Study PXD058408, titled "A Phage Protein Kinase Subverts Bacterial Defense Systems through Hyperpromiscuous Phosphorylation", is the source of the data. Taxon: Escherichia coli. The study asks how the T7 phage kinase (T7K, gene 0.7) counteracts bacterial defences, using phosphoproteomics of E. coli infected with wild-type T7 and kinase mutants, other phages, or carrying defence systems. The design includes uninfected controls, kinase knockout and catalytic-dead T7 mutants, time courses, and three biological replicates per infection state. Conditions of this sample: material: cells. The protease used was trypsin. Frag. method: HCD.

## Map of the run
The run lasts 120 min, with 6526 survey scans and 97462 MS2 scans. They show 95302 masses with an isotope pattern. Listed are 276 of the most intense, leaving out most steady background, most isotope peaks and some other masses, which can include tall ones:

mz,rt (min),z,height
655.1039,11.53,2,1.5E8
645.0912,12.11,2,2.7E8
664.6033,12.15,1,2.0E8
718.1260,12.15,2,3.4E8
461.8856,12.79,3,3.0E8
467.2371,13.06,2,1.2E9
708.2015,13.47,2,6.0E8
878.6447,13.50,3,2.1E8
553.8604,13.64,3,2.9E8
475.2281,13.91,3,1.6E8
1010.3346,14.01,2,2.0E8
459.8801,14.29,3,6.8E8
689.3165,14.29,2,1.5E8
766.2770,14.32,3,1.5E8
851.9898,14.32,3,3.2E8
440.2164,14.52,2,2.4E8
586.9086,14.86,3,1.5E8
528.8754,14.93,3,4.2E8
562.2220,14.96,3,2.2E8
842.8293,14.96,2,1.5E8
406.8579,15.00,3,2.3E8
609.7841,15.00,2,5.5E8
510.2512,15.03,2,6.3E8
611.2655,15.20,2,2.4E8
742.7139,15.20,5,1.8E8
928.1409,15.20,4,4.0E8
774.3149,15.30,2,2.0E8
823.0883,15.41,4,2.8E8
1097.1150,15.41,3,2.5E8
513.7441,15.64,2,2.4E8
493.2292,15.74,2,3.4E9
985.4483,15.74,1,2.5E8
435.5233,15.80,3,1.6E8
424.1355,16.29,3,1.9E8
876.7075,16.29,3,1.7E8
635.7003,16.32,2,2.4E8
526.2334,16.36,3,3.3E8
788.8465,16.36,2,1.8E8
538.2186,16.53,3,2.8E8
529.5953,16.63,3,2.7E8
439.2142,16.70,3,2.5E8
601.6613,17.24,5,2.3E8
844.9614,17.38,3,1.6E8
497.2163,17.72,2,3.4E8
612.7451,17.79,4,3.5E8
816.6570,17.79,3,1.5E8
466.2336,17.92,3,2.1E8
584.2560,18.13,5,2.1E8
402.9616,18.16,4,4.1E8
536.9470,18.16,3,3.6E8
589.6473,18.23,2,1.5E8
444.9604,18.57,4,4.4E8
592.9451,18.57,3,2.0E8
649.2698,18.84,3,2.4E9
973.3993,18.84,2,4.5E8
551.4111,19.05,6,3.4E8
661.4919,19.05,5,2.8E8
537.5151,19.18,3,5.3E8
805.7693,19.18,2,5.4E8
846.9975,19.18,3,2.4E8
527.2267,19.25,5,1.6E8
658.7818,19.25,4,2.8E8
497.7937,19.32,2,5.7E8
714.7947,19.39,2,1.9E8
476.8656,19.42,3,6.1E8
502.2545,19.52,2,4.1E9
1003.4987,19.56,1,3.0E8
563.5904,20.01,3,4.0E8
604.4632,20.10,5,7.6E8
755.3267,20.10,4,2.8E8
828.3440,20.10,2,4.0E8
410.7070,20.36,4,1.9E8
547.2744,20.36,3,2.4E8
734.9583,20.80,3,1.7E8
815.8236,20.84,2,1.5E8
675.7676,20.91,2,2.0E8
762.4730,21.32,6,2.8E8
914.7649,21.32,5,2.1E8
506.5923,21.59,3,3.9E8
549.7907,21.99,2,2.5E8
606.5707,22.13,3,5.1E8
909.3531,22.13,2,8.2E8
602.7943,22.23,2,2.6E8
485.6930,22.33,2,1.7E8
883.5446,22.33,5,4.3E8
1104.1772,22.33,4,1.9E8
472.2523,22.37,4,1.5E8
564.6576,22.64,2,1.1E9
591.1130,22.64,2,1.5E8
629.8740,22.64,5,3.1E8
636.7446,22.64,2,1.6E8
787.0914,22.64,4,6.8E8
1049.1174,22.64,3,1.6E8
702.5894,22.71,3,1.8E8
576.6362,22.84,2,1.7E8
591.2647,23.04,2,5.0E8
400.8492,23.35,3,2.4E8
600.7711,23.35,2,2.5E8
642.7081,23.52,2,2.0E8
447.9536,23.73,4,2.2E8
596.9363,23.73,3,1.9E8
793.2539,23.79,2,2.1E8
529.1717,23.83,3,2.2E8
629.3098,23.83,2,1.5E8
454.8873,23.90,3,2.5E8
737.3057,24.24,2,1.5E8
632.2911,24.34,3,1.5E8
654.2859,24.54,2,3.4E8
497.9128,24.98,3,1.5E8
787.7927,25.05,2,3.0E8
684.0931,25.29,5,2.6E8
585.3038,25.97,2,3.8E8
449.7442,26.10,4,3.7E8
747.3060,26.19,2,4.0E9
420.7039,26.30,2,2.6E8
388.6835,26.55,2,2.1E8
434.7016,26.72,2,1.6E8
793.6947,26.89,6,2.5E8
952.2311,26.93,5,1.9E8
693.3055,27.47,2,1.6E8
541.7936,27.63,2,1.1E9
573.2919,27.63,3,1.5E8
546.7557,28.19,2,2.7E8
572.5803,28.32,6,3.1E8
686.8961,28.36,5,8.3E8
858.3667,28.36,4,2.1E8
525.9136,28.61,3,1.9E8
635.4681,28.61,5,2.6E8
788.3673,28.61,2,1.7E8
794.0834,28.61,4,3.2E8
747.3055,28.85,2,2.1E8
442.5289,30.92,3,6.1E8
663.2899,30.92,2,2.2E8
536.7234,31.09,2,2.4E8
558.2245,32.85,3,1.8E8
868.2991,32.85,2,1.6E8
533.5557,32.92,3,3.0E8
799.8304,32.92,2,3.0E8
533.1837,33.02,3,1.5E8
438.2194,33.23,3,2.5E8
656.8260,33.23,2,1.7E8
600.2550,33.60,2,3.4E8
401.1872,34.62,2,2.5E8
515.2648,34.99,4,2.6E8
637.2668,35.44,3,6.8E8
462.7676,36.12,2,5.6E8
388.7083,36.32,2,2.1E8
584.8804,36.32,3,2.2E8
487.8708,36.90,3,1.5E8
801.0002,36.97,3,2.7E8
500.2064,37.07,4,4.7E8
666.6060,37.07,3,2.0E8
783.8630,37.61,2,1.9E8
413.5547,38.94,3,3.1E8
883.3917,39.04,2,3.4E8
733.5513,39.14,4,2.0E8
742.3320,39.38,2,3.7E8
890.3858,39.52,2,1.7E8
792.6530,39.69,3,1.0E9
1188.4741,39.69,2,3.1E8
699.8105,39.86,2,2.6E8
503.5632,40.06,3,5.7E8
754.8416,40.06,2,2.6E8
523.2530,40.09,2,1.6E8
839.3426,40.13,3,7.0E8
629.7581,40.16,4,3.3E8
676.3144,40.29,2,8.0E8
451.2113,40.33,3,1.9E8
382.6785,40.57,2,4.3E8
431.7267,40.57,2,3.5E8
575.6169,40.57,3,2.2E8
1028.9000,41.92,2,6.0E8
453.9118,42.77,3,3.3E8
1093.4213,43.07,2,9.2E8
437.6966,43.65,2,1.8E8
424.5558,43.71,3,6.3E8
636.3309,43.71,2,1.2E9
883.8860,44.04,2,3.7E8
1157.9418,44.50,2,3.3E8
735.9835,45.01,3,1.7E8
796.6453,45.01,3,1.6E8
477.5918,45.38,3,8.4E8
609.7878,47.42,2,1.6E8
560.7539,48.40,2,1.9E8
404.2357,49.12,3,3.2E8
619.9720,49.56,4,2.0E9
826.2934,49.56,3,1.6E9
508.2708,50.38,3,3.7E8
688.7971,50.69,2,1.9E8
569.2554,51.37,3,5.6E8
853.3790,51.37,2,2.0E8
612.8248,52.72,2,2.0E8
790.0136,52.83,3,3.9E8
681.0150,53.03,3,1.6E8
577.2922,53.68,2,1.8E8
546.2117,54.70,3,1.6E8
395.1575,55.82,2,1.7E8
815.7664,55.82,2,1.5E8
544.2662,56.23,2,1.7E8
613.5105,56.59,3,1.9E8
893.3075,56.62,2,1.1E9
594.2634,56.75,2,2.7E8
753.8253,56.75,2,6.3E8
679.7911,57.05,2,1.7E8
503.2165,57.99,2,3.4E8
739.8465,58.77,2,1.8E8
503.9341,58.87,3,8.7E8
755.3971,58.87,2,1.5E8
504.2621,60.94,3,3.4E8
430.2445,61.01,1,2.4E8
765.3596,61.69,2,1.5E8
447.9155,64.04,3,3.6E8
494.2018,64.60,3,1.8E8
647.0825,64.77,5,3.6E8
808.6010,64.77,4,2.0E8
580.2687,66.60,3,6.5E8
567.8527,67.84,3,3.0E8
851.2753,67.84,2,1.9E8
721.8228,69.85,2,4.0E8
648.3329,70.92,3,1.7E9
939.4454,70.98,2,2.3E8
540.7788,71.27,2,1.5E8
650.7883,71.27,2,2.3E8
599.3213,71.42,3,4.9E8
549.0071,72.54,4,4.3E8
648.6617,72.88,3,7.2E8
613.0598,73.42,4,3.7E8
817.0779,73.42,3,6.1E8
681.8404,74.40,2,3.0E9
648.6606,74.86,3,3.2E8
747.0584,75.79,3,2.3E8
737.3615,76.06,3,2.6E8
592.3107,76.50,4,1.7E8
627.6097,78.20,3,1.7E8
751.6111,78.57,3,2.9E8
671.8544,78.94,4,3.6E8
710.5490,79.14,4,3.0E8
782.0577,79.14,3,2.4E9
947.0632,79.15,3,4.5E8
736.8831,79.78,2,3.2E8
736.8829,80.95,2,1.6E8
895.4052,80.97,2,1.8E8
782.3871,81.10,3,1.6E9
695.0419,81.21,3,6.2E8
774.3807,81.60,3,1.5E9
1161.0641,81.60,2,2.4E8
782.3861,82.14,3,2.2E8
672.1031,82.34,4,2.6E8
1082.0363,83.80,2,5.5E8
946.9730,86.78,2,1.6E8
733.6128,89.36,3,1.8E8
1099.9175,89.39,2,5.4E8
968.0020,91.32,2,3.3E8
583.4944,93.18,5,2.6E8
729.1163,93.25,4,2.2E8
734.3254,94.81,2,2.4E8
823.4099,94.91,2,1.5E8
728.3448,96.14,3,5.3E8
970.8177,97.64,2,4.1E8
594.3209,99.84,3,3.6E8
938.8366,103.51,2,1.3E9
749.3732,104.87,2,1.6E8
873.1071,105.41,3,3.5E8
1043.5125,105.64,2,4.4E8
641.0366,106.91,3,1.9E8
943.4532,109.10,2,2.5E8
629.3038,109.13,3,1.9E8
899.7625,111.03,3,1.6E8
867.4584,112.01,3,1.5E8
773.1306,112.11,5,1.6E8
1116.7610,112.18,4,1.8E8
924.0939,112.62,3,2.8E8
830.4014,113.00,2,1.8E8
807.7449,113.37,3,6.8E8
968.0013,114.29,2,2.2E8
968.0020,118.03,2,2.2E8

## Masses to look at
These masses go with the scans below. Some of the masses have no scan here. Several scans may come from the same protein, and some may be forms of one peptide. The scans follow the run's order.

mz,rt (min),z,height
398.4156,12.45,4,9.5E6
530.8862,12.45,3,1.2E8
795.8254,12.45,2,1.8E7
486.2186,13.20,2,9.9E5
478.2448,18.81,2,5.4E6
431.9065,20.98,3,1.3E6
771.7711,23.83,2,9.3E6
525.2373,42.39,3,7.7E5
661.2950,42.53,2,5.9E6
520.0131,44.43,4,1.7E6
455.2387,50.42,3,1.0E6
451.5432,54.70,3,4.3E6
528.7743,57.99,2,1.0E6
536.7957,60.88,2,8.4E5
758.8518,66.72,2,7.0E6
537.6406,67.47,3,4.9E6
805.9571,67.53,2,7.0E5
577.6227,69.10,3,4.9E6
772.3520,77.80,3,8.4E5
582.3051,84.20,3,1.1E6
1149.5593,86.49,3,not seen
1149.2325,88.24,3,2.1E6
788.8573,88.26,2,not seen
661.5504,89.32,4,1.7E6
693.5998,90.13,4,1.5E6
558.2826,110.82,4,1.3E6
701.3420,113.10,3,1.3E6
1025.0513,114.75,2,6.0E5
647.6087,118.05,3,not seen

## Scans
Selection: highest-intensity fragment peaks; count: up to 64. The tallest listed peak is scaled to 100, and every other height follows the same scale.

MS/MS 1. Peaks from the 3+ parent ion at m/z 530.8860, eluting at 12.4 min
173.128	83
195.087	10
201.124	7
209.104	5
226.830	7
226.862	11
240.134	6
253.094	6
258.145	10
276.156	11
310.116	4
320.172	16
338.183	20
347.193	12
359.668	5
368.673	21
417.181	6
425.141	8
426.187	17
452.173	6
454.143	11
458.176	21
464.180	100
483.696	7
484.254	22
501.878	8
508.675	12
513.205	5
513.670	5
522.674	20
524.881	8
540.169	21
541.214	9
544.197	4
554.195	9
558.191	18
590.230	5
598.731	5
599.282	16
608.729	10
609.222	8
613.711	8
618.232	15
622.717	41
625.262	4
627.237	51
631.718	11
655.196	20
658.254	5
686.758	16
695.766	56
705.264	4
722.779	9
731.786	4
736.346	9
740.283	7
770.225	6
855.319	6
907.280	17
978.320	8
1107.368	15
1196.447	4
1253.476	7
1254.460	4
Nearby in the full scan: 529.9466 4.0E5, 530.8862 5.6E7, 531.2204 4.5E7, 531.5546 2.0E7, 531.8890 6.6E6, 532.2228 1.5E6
Fragment matches: 276.16 [y2], 347.19 [y3], 484.25 [y4], 599.28 [y5], 736.35 [y6], 368.67 [y6++], 426.19 [y7++], 483.70 [y8++], 541.21 [y9++], 1196.45 [y10], 598.73 [y10++], 1253.48 [y11], 627.24 [y11++], 695.77 [y12++], 464.18 [y12+++], 501.88 [y13+++], 201.12 [b2], 338.18 [b3], 625.26 [b6], 740.28 [b7], 855.32 [b8], 554.20 [b10++], 658.25 [b12++], 722.78 [b13++], 258.15 [y2-H2O], 359.67 [y6-H2O++], 417.18 [y7-H2O++], 618.23 [y11-H2O++], 686.76 [y12-H2O++], 320.17 [b3-H2O], 173.13 [a2], 524.88 [prec-H2O+++], 195.09 [internal-HG], 209.10 [internal-HA], 253.09 [internal-DH], 310.12 [internal-HGD], 425.14 [internal-HGDD]
Peptide call: SIHGDDDDHDHAEK 99%

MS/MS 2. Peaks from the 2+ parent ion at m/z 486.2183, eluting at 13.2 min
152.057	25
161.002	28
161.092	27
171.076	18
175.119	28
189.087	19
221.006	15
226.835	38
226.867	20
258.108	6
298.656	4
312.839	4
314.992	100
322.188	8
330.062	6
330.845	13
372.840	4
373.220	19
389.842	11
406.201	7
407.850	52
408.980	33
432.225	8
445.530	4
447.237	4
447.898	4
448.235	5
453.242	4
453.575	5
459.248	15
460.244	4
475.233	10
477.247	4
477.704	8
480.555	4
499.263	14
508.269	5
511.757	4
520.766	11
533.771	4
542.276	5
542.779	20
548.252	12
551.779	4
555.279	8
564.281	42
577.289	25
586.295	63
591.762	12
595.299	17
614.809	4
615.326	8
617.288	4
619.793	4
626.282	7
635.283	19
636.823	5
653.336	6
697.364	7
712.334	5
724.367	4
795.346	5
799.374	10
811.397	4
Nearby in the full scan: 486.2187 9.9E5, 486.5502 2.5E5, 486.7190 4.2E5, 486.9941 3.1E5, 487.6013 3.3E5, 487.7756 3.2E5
Fragment matches: 175.12 [y1], 322.19 [y2], 459.25 [y3], 298.66 [y4++], 724.37 [y5], 811.40 [y6], 406.20 [y6++], 477.70 [prec-NH3++]
Peptide call: C(cam)SQHHFR 90%

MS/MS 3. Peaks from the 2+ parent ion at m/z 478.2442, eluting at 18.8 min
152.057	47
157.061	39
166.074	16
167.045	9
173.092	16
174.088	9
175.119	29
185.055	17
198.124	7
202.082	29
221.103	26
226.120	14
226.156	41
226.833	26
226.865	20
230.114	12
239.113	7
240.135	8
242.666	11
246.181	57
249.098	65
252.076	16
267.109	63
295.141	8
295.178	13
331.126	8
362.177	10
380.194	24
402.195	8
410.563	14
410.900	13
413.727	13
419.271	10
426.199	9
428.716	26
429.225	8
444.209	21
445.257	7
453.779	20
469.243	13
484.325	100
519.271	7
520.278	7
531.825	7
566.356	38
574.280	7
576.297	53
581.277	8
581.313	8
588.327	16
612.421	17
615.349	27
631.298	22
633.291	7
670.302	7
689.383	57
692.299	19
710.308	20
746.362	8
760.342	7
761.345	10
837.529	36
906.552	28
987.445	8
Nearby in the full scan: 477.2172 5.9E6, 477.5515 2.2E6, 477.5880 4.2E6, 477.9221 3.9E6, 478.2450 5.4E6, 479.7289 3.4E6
Fragment matches: 246.18 [y2], 519.27 [y5], 576.30 [y6], 689.38 [y7], 413.73 [y8++], 267.11 [b2], 380.19 [b3], 710.31 [b7], 249.10 [b2-H2O], 362.18 [b3-H2O], 692.30 [b7-H2O], 239.11 [a2], 469.24 [prec-H2O++], 331.13 [internal-GTGD]
Peptide call: EHLGTGDVK 99%

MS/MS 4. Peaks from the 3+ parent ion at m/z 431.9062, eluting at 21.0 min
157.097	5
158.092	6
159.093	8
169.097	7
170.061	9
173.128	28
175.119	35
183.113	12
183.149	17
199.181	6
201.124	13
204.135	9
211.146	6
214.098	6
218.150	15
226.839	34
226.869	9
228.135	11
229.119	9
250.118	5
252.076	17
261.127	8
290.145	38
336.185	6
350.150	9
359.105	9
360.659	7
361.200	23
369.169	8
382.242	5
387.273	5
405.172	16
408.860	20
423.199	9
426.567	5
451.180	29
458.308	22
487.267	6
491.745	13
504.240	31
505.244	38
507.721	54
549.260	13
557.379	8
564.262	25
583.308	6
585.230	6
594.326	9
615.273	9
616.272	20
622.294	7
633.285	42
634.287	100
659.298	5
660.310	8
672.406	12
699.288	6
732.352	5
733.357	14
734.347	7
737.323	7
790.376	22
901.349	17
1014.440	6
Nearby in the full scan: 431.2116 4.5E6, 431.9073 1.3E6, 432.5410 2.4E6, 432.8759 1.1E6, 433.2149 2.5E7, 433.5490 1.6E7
Fragment matches: 175.12 [y1], 387.27 [y3], 458.31 [y4], 557.38 [y5], 672.41 [y6], 583.31 [y10++], 622.29 [b5], 737.32 [b6], 369.17 [b6++], 158.09 [y1-NH3], 360.66 [b6-NH3++]
Peptide call: KNNQHDVAIVR 90%
Likely interfering peptide: AGVEVDDR (2+), giving 228.14 [b3], 290.15 [y2], 405.17 [y3], 504.24 [y4], 633.29 [y5], 732.35 [y6]

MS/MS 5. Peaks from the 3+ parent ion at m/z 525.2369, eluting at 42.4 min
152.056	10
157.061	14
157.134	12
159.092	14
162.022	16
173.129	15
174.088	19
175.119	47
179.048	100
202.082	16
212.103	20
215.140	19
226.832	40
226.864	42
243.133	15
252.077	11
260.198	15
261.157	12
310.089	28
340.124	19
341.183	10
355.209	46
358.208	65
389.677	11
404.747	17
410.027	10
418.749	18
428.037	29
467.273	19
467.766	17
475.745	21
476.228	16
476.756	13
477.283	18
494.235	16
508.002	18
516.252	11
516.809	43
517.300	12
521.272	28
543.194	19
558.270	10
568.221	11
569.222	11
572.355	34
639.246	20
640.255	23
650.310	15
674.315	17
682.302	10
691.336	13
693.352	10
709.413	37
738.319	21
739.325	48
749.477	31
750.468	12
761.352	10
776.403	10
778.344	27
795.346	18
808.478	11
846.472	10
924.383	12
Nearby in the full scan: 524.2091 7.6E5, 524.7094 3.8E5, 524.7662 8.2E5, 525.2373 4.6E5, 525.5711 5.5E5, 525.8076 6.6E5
Fragment matches: 261.16 [y2], 358.21 [y3], 521.27 [y4], 650.31 [y5], 494.24 [b4], 795.35 [b6], 924.38 [b7], 341.18 [y3-NH3], 761.35 [y6-H2O], 476.23 [b4-H2O], 159.09 [imm. W]
Peptide call: LNHEWDEEYPNK 99%

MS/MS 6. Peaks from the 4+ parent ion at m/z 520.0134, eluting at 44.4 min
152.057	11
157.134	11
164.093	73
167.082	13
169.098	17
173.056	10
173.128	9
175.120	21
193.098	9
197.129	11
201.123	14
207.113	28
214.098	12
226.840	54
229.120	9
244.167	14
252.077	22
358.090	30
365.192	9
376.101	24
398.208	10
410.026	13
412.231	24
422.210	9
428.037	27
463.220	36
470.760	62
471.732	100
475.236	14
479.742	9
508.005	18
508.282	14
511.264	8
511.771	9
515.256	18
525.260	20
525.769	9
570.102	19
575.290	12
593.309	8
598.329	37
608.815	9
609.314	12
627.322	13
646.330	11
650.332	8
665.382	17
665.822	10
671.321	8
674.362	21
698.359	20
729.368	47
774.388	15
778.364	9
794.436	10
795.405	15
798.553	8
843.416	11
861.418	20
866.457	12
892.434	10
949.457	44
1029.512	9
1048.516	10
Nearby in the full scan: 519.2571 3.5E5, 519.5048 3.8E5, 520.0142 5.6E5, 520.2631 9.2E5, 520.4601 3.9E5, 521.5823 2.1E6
Fragment matches: 412.23 [y3], 598.33 [y5], 729.37 [y6], 365.19 [y6++], 892.43 [y7], 949.46 [y8], 475.24 [y8++], 1048.52 [y9], 608.82 [y11++], 774.39 [b8], 861.42 [b9], 479.74 [b10++], 1029.51 [b11], 515.26 [b11++], 593.31 [b13++], 843.42 [b9-H2O], 422.21 [b9-H2O++], 665.82 [b14-H2O++], 207.11 [a2], 609.31 [y11++ isotope]
Peptide call: YAGRPASASPAVGYMSVHQK 90%

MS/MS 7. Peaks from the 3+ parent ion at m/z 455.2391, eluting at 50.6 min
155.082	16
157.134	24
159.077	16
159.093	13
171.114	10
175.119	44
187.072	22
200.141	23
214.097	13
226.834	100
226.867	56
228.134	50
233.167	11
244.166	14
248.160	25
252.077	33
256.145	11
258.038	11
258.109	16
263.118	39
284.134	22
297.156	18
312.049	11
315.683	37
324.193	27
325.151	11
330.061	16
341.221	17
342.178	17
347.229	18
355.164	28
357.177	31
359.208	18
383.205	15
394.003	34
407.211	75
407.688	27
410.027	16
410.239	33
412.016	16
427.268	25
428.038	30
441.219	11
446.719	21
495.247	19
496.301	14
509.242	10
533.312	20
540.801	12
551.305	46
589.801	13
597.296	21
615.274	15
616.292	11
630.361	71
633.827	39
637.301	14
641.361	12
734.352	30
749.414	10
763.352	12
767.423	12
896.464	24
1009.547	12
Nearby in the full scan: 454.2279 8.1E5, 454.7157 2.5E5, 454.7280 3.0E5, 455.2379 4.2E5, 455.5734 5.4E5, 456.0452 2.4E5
Fragment matches: 248.16 [y2], 347.23 [y3], 533.31 [y4], 630.36 [y5], 315.68 [y5++], 767.42 [y6], 896.46 [y7], 1009.55 [y8], 540.80 [y9++], 633.83 [y11++], 155.08 [b2], 355.16 [b4], 597.30 [b6], 734.35 [b7], 509.24 [b9++], 749.41 [y6-H2O], 258.11 [internal-GEA], 383.21 [internal-PWV], 159.09 [imm. W]
Peptide call: PGEAIEHPWVTK 99%

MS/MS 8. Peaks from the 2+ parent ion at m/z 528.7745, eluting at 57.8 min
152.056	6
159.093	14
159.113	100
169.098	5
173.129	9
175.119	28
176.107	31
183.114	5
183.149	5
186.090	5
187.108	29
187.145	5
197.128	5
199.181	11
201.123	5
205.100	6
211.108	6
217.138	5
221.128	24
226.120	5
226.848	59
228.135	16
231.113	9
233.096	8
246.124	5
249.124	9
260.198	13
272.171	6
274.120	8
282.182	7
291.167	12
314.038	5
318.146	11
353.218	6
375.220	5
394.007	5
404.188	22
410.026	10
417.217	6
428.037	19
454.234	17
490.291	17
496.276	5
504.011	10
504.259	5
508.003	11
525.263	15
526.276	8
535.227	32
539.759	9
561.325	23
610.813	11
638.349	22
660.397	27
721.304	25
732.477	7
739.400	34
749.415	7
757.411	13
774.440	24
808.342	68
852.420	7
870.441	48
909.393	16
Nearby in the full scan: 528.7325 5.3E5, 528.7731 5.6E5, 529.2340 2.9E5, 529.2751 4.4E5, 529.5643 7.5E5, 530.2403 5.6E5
Fragment matches: 291.17 [y3], 454.23 [y4], 525.26 [y5], 638.35 [y6], 739.40 [y7], 870.44 [y8], 187.11 [b2], 318.15 [b3], 852.42 [y8-H2O], 169.10 [b2-H2O], 159.11 [a2], 417.22 [internal-MTLA]
Peptide call: SVMTLAYGSK 99%
Likely interfering peptide: FTSWMGGDR (2+), giving 175.12 [y1], 249.12 [b2], 404.19 [y4], 535.23 [y5], 808.34 [y7], 909.39 [y8]

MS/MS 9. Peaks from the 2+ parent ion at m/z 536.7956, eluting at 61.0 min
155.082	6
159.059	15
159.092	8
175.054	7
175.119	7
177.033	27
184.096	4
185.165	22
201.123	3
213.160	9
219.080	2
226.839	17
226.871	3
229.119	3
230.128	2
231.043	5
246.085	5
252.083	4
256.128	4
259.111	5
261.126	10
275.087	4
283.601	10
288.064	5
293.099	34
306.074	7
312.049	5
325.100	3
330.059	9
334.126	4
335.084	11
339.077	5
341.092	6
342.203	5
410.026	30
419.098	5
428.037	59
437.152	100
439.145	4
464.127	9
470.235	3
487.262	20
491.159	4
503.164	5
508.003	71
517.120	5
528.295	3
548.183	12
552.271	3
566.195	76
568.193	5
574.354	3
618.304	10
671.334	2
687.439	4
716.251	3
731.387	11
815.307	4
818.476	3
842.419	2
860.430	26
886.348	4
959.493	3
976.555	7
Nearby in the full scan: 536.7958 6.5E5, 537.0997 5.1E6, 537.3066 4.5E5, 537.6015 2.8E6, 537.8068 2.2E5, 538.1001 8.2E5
Fragment matches: 175.12 [y1], 487.26 [y4], 618.30 [y5], 731.39 [y6], 860.43 [y7], 959.49 [y8], 213.16 [b2], 342.20 [b3], 470.24 [y4-NH3], 842.42 [y7-H2O], 185.17 [a2]
Peptide call: LVELMPQSR 99%

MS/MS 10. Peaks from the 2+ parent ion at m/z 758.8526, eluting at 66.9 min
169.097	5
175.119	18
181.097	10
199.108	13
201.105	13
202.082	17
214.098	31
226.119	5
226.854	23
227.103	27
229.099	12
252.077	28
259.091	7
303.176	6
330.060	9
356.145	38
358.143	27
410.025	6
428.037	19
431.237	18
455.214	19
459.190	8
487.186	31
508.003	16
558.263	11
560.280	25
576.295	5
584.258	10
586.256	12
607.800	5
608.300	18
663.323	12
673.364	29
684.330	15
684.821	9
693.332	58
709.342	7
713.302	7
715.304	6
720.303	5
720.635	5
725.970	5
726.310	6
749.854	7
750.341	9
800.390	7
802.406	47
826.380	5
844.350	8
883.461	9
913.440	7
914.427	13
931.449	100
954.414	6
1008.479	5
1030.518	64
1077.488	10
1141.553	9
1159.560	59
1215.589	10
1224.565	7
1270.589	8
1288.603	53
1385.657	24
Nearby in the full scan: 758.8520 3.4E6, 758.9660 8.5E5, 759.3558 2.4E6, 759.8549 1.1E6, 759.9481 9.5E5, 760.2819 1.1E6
Fragment matches: 175.12 [y1], 303.18 [y2], 431.24 [y3], 560.28 [y4], 673.36 [y5], 802.41 [y6], 931.45 [y7], 1030.52 [y8], 1159.56 [y9], 1288.60 [y10], 1385.66 [y11], 693.33 [y11++], 229.10 [b2], 358.14 [b3], 487.19 [b4], 586.26 [b5], 715.30 [b6], 913.44 [y7-H2O], 914.43 [y7-NH3], 1141.55 [y9-H2O], 1270.59 [y10-H2O], 684.33 [y11-H2O++], 684.82 [y11-NH3++], 201.11 [a2], 459.19 [a4], 558.26 [a5], 749.85 [prec-H2O++], 750.34 [prec-NH3++], 199.11 [internal-PE-CO], 227.10 [internal-PE], 259.09 [internal-EE], 356.15 [internal-PEE], 455.21 [internal-PEEV], 584.26 [internal-PEEVE], 713.30 [internal-PEEVEE]
Peptide call: MPEEVEELEQQR 99%

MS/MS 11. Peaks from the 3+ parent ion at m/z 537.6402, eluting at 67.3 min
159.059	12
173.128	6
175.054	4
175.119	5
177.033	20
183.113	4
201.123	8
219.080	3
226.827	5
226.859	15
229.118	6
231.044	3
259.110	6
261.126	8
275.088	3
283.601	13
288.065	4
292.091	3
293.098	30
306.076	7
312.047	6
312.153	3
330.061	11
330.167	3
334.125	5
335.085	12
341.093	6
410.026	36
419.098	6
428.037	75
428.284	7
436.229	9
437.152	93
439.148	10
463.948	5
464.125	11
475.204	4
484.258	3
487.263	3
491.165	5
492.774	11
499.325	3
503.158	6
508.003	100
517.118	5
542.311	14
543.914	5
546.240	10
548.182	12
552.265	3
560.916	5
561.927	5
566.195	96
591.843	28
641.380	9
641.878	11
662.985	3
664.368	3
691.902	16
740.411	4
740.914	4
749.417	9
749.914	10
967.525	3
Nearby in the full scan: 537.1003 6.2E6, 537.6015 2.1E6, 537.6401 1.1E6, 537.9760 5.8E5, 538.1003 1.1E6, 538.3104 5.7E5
Fragment matches: 175.12 [y1], 492.77 [y8++], 542.31 [y9++], 591.84 [y10++], 641.38 [y11++], 691.90 [y12++], 749.42 [y13++], 229.12 [b2], 330.17 [b3], 967.53 [y8-NH3], 484.26 [y8-NH3++], 740.41 [y13-H2O++], 312.15 [b3-H2O], 201.12 [a2], 641.88 [y11++ isotope], 740.91 [y13-H2O++ isotope], 749.91 [y13++ isotope]
Peptide call: LDTVVVPTNRPMIR 90%

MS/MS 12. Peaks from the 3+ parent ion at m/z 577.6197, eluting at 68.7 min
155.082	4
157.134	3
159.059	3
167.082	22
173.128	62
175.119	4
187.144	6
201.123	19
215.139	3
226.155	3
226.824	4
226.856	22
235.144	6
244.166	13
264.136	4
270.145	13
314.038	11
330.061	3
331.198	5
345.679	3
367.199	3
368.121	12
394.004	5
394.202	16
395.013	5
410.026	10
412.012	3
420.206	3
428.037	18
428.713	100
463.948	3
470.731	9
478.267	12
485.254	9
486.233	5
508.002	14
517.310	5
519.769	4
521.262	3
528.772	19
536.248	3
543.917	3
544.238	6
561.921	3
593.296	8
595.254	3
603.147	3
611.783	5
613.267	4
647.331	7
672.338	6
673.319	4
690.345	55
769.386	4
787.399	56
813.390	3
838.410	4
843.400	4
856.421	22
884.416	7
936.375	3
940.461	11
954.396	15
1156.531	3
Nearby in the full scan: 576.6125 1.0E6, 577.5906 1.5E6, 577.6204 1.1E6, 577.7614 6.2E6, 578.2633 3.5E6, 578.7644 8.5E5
Fragment matches: 536.25 [y4], 843.40 [y7], 940.46 [y8], 470.73 [y8++], 521.26 [y9++], 1156.53 [y10], 690.35 [b6], 672.34 [b6-H2O], 673.32 [b6-NH3]
Peptide call: QAIYVDTPGLHMEEK 35%

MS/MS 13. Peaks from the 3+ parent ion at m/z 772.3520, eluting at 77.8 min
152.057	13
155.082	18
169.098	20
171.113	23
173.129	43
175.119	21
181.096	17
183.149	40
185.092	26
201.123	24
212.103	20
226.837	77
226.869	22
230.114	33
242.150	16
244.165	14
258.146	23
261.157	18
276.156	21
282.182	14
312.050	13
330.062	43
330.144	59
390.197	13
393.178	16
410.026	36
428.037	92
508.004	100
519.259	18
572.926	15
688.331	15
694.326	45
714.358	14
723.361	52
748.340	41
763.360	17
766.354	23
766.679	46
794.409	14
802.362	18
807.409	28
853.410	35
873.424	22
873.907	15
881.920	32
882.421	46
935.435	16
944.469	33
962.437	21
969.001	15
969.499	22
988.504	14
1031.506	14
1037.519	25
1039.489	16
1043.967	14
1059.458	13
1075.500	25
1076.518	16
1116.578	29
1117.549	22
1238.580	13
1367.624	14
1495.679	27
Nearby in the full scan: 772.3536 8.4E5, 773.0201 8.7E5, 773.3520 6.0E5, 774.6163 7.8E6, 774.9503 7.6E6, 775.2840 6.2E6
Fragment matches: 276.16 [y2], 694.33 [y6], 807.41 [y7], 944.47 [y8], 1238.58 [y10], 1367.62 [y11], 1495.68 [y13], 748.34 [y13++], 853.41 [y15++], 881.92 [y16++], 230.11 [b2], 393.18 [b3], 258.15 [y2-H2O], 212.10 [b2-H2O], 802.36 [b7-H2O], 1059.46 [b10-H2O], 766.68 [prec-NH3+++], 242.15 [internal-IGA], 882.42 [y16++ isotope]
Peptide call: QTYC(cam)GPIGAEYMHITSTEEK 99%

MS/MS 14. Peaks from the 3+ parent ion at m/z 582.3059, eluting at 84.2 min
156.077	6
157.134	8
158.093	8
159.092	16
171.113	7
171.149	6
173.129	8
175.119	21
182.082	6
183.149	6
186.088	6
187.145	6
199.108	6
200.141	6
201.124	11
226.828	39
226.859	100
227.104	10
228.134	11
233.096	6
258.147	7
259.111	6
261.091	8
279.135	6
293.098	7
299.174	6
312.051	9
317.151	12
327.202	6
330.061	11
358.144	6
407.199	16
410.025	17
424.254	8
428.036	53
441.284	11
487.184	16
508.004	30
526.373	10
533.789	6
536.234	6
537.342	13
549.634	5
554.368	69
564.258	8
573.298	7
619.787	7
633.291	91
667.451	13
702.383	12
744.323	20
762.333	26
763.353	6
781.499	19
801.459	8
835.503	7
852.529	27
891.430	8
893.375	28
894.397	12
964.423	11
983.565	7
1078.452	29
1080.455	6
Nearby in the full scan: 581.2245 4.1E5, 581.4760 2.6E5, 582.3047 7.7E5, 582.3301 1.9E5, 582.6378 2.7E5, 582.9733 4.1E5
Fragment matches: 407.20 [y3], 536.23 [y4], 633.29 [y5], 317.15 [y5++], 762.33 [y6], 893.38 [y7], 964.42 [y8], 1078.45 [y9], 441.28 [b4], 554.37 [b5], 667.45 [b6], 781.50 [b7], 852.53 [b8], 983.57 [b9], 258.15 [y2-H2O], 744.32 [y6-H2O], 424.25 [b4-NH3], 537.34 [b5-NH3], 835.50 [b8-NH3], 526.37 [a5], 158.09 [internal-NA-CO], 186.09 [internal-NA], 199.11 [internal-EP-CO], 200.14 [internal-NI-CO], 227.10 [internal-EP], 228.13 [internal-NI], 233.10 [internal-ME-CO], 261.09 [internal-ME], 299.17 [internal-INA], 327.20 [internal-VNI], 358.14 [internal-MEP], 487.18 [internal-MEPE]
Peptide call: KVVNIINAMEPEMEK 99%

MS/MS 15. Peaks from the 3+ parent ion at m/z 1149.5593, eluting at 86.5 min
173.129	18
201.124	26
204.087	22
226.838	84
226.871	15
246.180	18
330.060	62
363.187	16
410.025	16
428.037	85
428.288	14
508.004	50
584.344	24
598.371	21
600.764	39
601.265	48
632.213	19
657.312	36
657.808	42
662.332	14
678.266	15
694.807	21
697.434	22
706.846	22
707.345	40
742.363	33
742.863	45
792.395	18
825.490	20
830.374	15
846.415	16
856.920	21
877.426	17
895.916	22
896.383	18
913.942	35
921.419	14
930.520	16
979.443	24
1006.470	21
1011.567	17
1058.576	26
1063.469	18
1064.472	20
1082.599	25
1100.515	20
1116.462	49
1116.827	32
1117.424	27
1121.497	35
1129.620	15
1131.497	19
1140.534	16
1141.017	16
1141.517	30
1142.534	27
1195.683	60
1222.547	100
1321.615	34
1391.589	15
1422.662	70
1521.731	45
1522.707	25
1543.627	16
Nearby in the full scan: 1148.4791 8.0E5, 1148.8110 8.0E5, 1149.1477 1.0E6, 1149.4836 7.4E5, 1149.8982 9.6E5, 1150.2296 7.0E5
Fragment matches: 363.19 [y3], 662.33 [y6], 877.43 [y8], 1006.47 [y9], 1121.50 [y10], 1222.55 [y11], 1321.62 [y12], 1422.66 [y13], 1521.73 [y14], 584.34 [b5], 697.43 [b6], 825.49 [b7], 1082.60 [b10], 1195.68 [b11], 792.40 [b15++], 913.94 [b17++]
Peptide call: KVNEILQADAIN(deam)GTDNEVVTVTDENTGEISEK 85%; or KVNEILQADAINGTDN(deam)EVVTVTDENTGEISEK 5%
Too few site-determining ions to place the modification firmly.

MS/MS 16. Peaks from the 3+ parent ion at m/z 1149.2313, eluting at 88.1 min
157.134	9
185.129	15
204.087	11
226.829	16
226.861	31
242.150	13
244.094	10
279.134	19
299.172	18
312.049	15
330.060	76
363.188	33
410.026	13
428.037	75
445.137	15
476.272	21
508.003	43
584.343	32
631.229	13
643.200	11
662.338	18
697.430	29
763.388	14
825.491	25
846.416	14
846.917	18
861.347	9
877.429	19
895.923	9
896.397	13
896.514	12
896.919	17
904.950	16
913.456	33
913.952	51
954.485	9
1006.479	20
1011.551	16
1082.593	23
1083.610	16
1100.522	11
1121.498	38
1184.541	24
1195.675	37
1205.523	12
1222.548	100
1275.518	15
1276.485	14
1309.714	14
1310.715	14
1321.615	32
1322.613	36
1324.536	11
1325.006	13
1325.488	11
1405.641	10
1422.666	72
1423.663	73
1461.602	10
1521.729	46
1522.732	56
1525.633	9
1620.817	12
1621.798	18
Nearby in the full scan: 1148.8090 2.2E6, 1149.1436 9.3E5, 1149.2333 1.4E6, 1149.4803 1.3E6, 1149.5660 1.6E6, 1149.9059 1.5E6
Against scan 15, the neutral mass is about 0.98 Da lighter. Shared peaks include that scan's y6, y8, y9, y10, y11, y12, y13 and y14. Shifted by that mass, divided by the ion's charge: scan 15's b17++ to 913.46.
Fragment matches: 363.19 [y3], 476.27 [y4], 662.34 [y6], 763.39 [y7], 877.43 [y8], 1006.48 [y9], 1121.50 [y10], 1222.55 [y11], 1321.62 [y12], 1422.67 [y13], 1521.73 [y14], 1620.82 [y15], 584.34 [b5], 697.43 [b6], 825.49 [b7], 896.51 [b8], 1011.55 [b9], 1082.59 [b10], 1195.68 [b11], 1309.71 [b12], 913.46 [b17++], 1205.52 [y11-NH3], 1405.64 [y13-NH3], 904.95 [b17-NH3++], 954.49 [b18-NH3++], 157.13 [internal-AI-CO], 185.13 [internal-AI], 242.15 [internal-LQ], 244.09 [internal-NE], 299.17 [internal-AIN], 913.95 [b17++ isotope], 1310.72 [b12 isotope], 1322.61 [y12 isotope], 1423.66 [y13 isotope], 1522.73 [y14 isotope]
Peptide call: KVNEILQADAINGTDNEVVTVTDENTGEISEK 99%

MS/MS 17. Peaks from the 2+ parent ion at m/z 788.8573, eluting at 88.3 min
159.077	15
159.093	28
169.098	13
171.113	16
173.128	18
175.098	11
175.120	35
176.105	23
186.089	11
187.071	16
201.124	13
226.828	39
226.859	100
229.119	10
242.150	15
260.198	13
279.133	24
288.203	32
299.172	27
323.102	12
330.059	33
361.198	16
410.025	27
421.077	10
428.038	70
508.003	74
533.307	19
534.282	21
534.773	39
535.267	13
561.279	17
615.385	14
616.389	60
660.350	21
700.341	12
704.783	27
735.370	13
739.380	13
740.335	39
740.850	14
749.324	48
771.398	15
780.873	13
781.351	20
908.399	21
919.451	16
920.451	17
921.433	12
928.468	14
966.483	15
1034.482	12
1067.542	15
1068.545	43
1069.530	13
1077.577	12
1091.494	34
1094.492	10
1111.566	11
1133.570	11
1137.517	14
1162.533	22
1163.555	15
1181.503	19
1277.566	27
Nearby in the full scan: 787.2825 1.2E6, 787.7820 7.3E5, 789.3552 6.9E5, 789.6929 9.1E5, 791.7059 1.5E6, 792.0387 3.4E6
Fragment matches: 175.12 [y1], 361.20 [y2], 561.28 [y4], 660.35 [y5], 919.45 [y7], 1034.48 [y8], 1091.49 [y9], 1162.53 [y10], 1277.57 [y11], 187.07 [b2], 159.08 [a2], 159.09 [imm. W], 920.45 [y7 isotope]
Peptide call: DALDAGDC(cam)VVAEWR 99%

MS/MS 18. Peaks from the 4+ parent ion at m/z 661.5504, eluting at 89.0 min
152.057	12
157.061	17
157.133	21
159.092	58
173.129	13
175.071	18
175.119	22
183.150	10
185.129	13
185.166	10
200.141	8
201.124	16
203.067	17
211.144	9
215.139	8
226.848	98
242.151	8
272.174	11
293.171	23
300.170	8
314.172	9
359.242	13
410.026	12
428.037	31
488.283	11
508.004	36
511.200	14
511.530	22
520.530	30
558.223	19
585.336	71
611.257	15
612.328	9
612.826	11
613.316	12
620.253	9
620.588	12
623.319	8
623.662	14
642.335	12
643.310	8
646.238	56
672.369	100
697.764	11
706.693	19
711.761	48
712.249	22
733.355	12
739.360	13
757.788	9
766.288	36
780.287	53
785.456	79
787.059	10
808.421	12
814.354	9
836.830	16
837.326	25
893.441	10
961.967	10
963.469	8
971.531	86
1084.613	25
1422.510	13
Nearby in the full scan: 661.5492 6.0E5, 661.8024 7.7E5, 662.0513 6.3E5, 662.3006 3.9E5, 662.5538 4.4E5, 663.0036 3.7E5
Fragment matches: 175.12 [y1], 359.24 [y3], 488.28 [y4], 585.34 [y5], 293.17 [y5++], 672.37 [y6], 785.46 [y7], 971.53 [y8], 1084.61 [y9], 893.44 [y15++], 961.97 [y16++], 203.07 [b2], 646.24 [b11++], 1422.51 [b12], 711.76 [b12++], 780.29 [b13++], 520.53 [b13+++], 836.83 [b14++], 558.22 [b14+++], 620.25 [b15+++], 175.07 [a2], 157.13 [internal-IA-CO], 173.13 [internal-LS-CO], 185.13 [internal-IA], 201.12 [internal-LS], 272.17 [internal-LW-CO], 300.17 [internal-LW], 314.17 [internal-EIA], 159.09 [imm. W], 620.59 [b15+++ isotope], 837.33 [b14++ isotope]
Peptide call: SDEDHHHGDFNMHLWLSPEIAR 99%

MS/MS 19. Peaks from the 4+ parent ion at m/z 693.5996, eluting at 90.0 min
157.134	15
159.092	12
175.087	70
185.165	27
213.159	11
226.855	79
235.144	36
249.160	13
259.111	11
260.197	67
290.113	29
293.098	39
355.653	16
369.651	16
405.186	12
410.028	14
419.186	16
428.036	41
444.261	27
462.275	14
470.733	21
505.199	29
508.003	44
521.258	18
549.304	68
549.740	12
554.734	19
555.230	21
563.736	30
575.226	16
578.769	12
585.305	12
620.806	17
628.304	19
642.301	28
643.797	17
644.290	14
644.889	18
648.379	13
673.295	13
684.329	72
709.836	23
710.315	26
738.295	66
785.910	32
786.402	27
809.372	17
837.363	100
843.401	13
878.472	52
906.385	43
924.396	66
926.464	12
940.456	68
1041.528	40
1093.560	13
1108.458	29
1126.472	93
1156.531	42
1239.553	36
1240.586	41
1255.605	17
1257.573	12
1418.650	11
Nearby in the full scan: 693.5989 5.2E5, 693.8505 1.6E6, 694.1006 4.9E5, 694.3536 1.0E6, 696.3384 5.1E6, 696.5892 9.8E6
Fragment matches: 673.30 [y5], 843.40 [y7], 940.46 [y8], 470.73 [y8++], 521.26 [y9++], 1156.53 [y10], 578.77 [y10++], 1255.61 [y11], 628.30 [y11++], 1418.65 [y12], 709.84 [y12++], 213.16 [b2], 878.47 [b9], 1041.53 [b10], 585.31 [b11++], 185.17 [a2]
Peptide call: IVGIHTEGAYQAIYVDTPGLHMEEK 90%

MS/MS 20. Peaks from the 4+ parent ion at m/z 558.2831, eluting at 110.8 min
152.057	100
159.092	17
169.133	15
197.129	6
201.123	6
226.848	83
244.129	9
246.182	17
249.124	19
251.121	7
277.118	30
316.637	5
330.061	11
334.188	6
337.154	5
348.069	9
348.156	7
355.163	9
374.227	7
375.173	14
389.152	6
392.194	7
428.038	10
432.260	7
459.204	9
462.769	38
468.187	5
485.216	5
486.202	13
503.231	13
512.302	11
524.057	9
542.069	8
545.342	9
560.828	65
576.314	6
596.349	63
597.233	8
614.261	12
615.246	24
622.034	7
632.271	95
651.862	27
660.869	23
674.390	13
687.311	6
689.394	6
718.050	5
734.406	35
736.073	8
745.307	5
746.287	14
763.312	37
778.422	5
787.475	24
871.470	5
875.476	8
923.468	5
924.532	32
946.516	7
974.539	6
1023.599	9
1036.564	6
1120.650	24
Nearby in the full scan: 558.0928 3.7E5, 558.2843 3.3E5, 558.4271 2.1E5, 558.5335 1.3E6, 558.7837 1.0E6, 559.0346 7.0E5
Fragment matches: 246.18 [y2], 432.26 [y3], 545.34 [y4], 674.39 [y5], 787.48 [y6], 924.53 [y7], 462.77 [y7++], 1023.60 [y8], 512.30 [y8++], 1120.65 [y9], 560.83 [y9++], 374.23 [y9+++], 596.35 [y10++], 660.87 [y11++], 734.41 [y12++], 244.13 [b2], 375.17 [b3], 503.23 [b4], 632.27 [b5], 316.64 [b5++], 763.31 [b6], 651.86 [y11-H2O++], 485.22 [b4-H2O], 486.20 [b4-NH3], 614.26 [b5-H2O], 615.25 [b5-NH3], 745.31 [b6-H2O], 746.29 [b6-NH3], 169.13 [internal-PV-CO], 197.13 [internal-PV], 249.12 [internal-FE-CO], 277.12 [internal-FE], 334.19 [internal-PVH], 348.16 [internal-FEA], 389.15 [internal-MQE], 576.31 [internal-PVHLE], 689.39 [internal-PVHLEL], 159.09 [imm. W]
Peptide call: KDMQEMFEAPVHLELWVK 99%

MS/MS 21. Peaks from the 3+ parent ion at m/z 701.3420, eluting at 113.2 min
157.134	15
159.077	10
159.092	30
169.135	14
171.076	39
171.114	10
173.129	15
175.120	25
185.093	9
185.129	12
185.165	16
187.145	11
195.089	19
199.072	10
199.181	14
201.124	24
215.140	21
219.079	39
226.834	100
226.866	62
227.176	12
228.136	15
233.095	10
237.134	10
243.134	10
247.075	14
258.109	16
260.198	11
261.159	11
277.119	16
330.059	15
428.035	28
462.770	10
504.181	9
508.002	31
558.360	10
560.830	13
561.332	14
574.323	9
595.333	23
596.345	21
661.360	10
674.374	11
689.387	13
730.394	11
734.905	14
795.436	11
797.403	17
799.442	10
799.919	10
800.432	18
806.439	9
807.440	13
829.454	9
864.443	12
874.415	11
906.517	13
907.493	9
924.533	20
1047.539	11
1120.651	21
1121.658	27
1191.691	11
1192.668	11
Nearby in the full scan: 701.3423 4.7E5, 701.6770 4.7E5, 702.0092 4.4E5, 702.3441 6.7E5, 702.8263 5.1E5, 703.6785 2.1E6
Against scan 20, the neutral mass is about 128.10 Da lighter. Shared peaks include scan 20's y7, y7++, y9, y9++ and y10++. Shifted by that mass: scan 20's b3 to 247.08 (b2 here), b5 to 504.18 (b4 here).
Fragment matches: 924.53 [y7], 462.77 [y7++], 1120.65 [y9], 560.83 [y9++], 1191.69 [y10], 596.35 [y10++], 799.92 [y13++], 864.44 [y14++], 247.08 [b2], 504.18 [b4], 906.52 [y7-H2O], 907.49 [y7-NH3], 219.08 [a2], 159.09 [imm. W], 561.33 [y9++ isotope], 1121.66 [y9 isotope]
Peptide call: DMQEMFEAPVHLELWVK 90%

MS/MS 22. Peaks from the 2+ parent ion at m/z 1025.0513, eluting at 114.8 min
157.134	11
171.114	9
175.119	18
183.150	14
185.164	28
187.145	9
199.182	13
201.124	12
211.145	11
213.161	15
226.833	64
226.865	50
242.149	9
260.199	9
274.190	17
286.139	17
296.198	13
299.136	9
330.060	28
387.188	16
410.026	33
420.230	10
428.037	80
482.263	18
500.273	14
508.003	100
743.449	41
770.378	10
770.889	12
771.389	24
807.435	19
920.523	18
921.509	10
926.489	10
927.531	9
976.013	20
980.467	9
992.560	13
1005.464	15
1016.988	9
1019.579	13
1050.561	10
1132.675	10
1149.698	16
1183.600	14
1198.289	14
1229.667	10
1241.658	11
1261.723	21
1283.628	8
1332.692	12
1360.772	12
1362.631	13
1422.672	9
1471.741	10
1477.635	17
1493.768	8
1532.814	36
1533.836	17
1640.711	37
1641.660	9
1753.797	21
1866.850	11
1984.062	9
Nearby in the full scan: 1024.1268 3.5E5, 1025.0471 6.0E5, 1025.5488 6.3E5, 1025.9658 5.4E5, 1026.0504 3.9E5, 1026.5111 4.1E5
Fragment matches: 175.12 [y1], 807.44 [y7], 920.52 [y8], 1019.58 [y9], 1132.68 [y10], 1261.72 [y11], 1360.77 [y12], 1532.81 [y14], 299.14 [b4-H2O], 770.38 [b9-H2O]
Peptide call: AASSSIGDVELVIFVVEGTR 90%

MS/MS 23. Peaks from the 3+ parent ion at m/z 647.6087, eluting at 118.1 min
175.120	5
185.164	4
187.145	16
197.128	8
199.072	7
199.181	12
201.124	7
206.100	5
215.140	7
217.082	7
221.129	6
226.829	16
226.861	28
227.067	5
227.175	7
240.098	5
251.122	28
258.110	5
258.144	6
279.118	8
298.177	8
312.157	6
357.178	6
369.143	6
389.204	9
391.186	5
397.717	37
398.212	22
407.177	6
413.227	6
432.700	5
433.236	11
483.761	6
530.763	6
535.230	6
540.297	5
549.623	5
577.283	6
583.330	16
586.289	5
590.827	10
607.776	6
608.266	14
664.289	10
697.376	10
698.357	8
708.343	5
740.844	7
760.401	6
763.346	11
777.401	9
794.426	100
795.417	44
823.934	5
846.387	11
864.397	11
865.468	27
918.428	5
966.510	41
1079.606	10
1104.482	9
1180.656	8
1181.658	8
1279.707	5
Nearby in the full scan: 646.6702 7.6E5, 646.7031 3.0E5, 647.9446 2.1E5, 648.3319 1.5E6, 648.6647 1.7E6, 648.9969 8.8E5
Fragment matches: 391.19 [y3], 577.28 [y5], 918.43 [y8], 1104.48 [y10], 740.84 [y13++], 258.14 [y2-H2O], 607.78 [y11-H2O++], 608.27 [y11-NH3++], 227.07 [b2-H2O], 217.08 [a2]
Peptide call: EDSETFQGEGHFSVDEK 90%

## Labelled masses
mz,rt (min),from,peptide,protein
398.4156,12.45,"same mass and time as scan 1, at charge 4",SIHGDDDDHDHAEK,znuA
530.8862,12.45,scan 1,SIHGDDDDHDHAEK,znuA
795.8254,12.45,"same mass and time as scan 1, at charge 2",SIHGDDDDHDHAEK,znuA
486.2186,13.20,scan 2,C(cam)SQHHFR,sucA
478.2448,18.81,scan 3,EHLGTGDVK,sucA
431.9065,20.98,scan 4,KNNQHDVAIVR,sucA
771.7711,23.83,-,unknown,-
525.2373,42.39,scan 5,LNHEWDEEYPNK,sucA
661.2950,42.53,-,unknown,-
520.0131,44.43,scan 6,YAGRPASASPAVGYMSVHQK,sucA
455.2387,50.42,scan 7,PGEAIEHPWVTK,secA
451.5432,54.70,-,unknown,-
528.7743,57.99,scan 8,SVMTLAYGSK,-
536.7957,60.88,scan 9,LVELMPQSR,znuA
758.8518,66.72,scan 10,MPEEVEELEQQR,secA
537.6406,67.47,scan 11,LDTVVVPTNRPMIR,secA
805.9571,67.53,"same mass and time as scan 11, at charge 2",LDTVVVPTNRPMIR,secA
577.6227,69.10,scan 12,QAIYVDTPGLHMEEK (only a guess),"era, if the peptide is right"
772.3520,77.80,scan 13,QTYC(cam)GPIGAEYMHITSTEEK,sucA
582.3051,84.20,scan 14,KVVNIINAMEPEMEK,secA
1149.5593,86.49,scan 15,KVNEILQADAIN(deam)GTDNEVVTVTDENTGEISEK (site uncertain),-
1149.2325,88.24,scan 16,KVNEILQADAINGTDNEVVTVTDENTGEISEK,-
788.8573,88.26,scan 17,DALDAGDC(cam)VVAEWR,sucA
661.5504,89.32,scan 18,SDEDHHHGDFNMHLWLSPEIAR,znuA
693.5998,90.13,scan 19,IVGIHTEGAYQAIYVDTPGLHMEEK,era
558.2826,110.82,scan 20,KDMQEMFEAPVHLELWVK,era
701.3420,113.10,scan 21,DMQEMFEAPVHLELWVK,era
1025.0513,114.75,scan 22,AASSSIGDVELVIFVVEGTR,era
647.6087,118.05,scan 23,EDSETFQGEGHFSVDEK,secA

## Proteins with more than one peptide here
- Scans 1, 9 and 18: 3 peptides of High-affinity zinc uptake system protein ZnuA (znuA, P39172). These scans cover residues 117-152 and 162-170 of its 310 residues.
- Scans 2, 3, 4, 5, 6, 13 and 17: 7 peptides of 2-oxoglutarate dehydrogenase E1 component (sucA, P0AFG5). These scans cover residues 162-181, 288-296, 511-524, 537-548, 834-844, 884-890 and 901-920 of its 933 residues.
- Scans 7, 10, 11, 14 and 23: 5 peptides of Protein translocase subunit SecA (secA, P10408). These scans cover residues 23-37, 252-268, 407-420, 614-625 and 833-844 of its 901 residues.
- Scans 19, 20, 21 and 22: 4 peptides of GTPase Era (era, P58070). These scans cover residues 47-71, 81-100 and 263-280 of its 301 residues. Scan 12 may belong here too.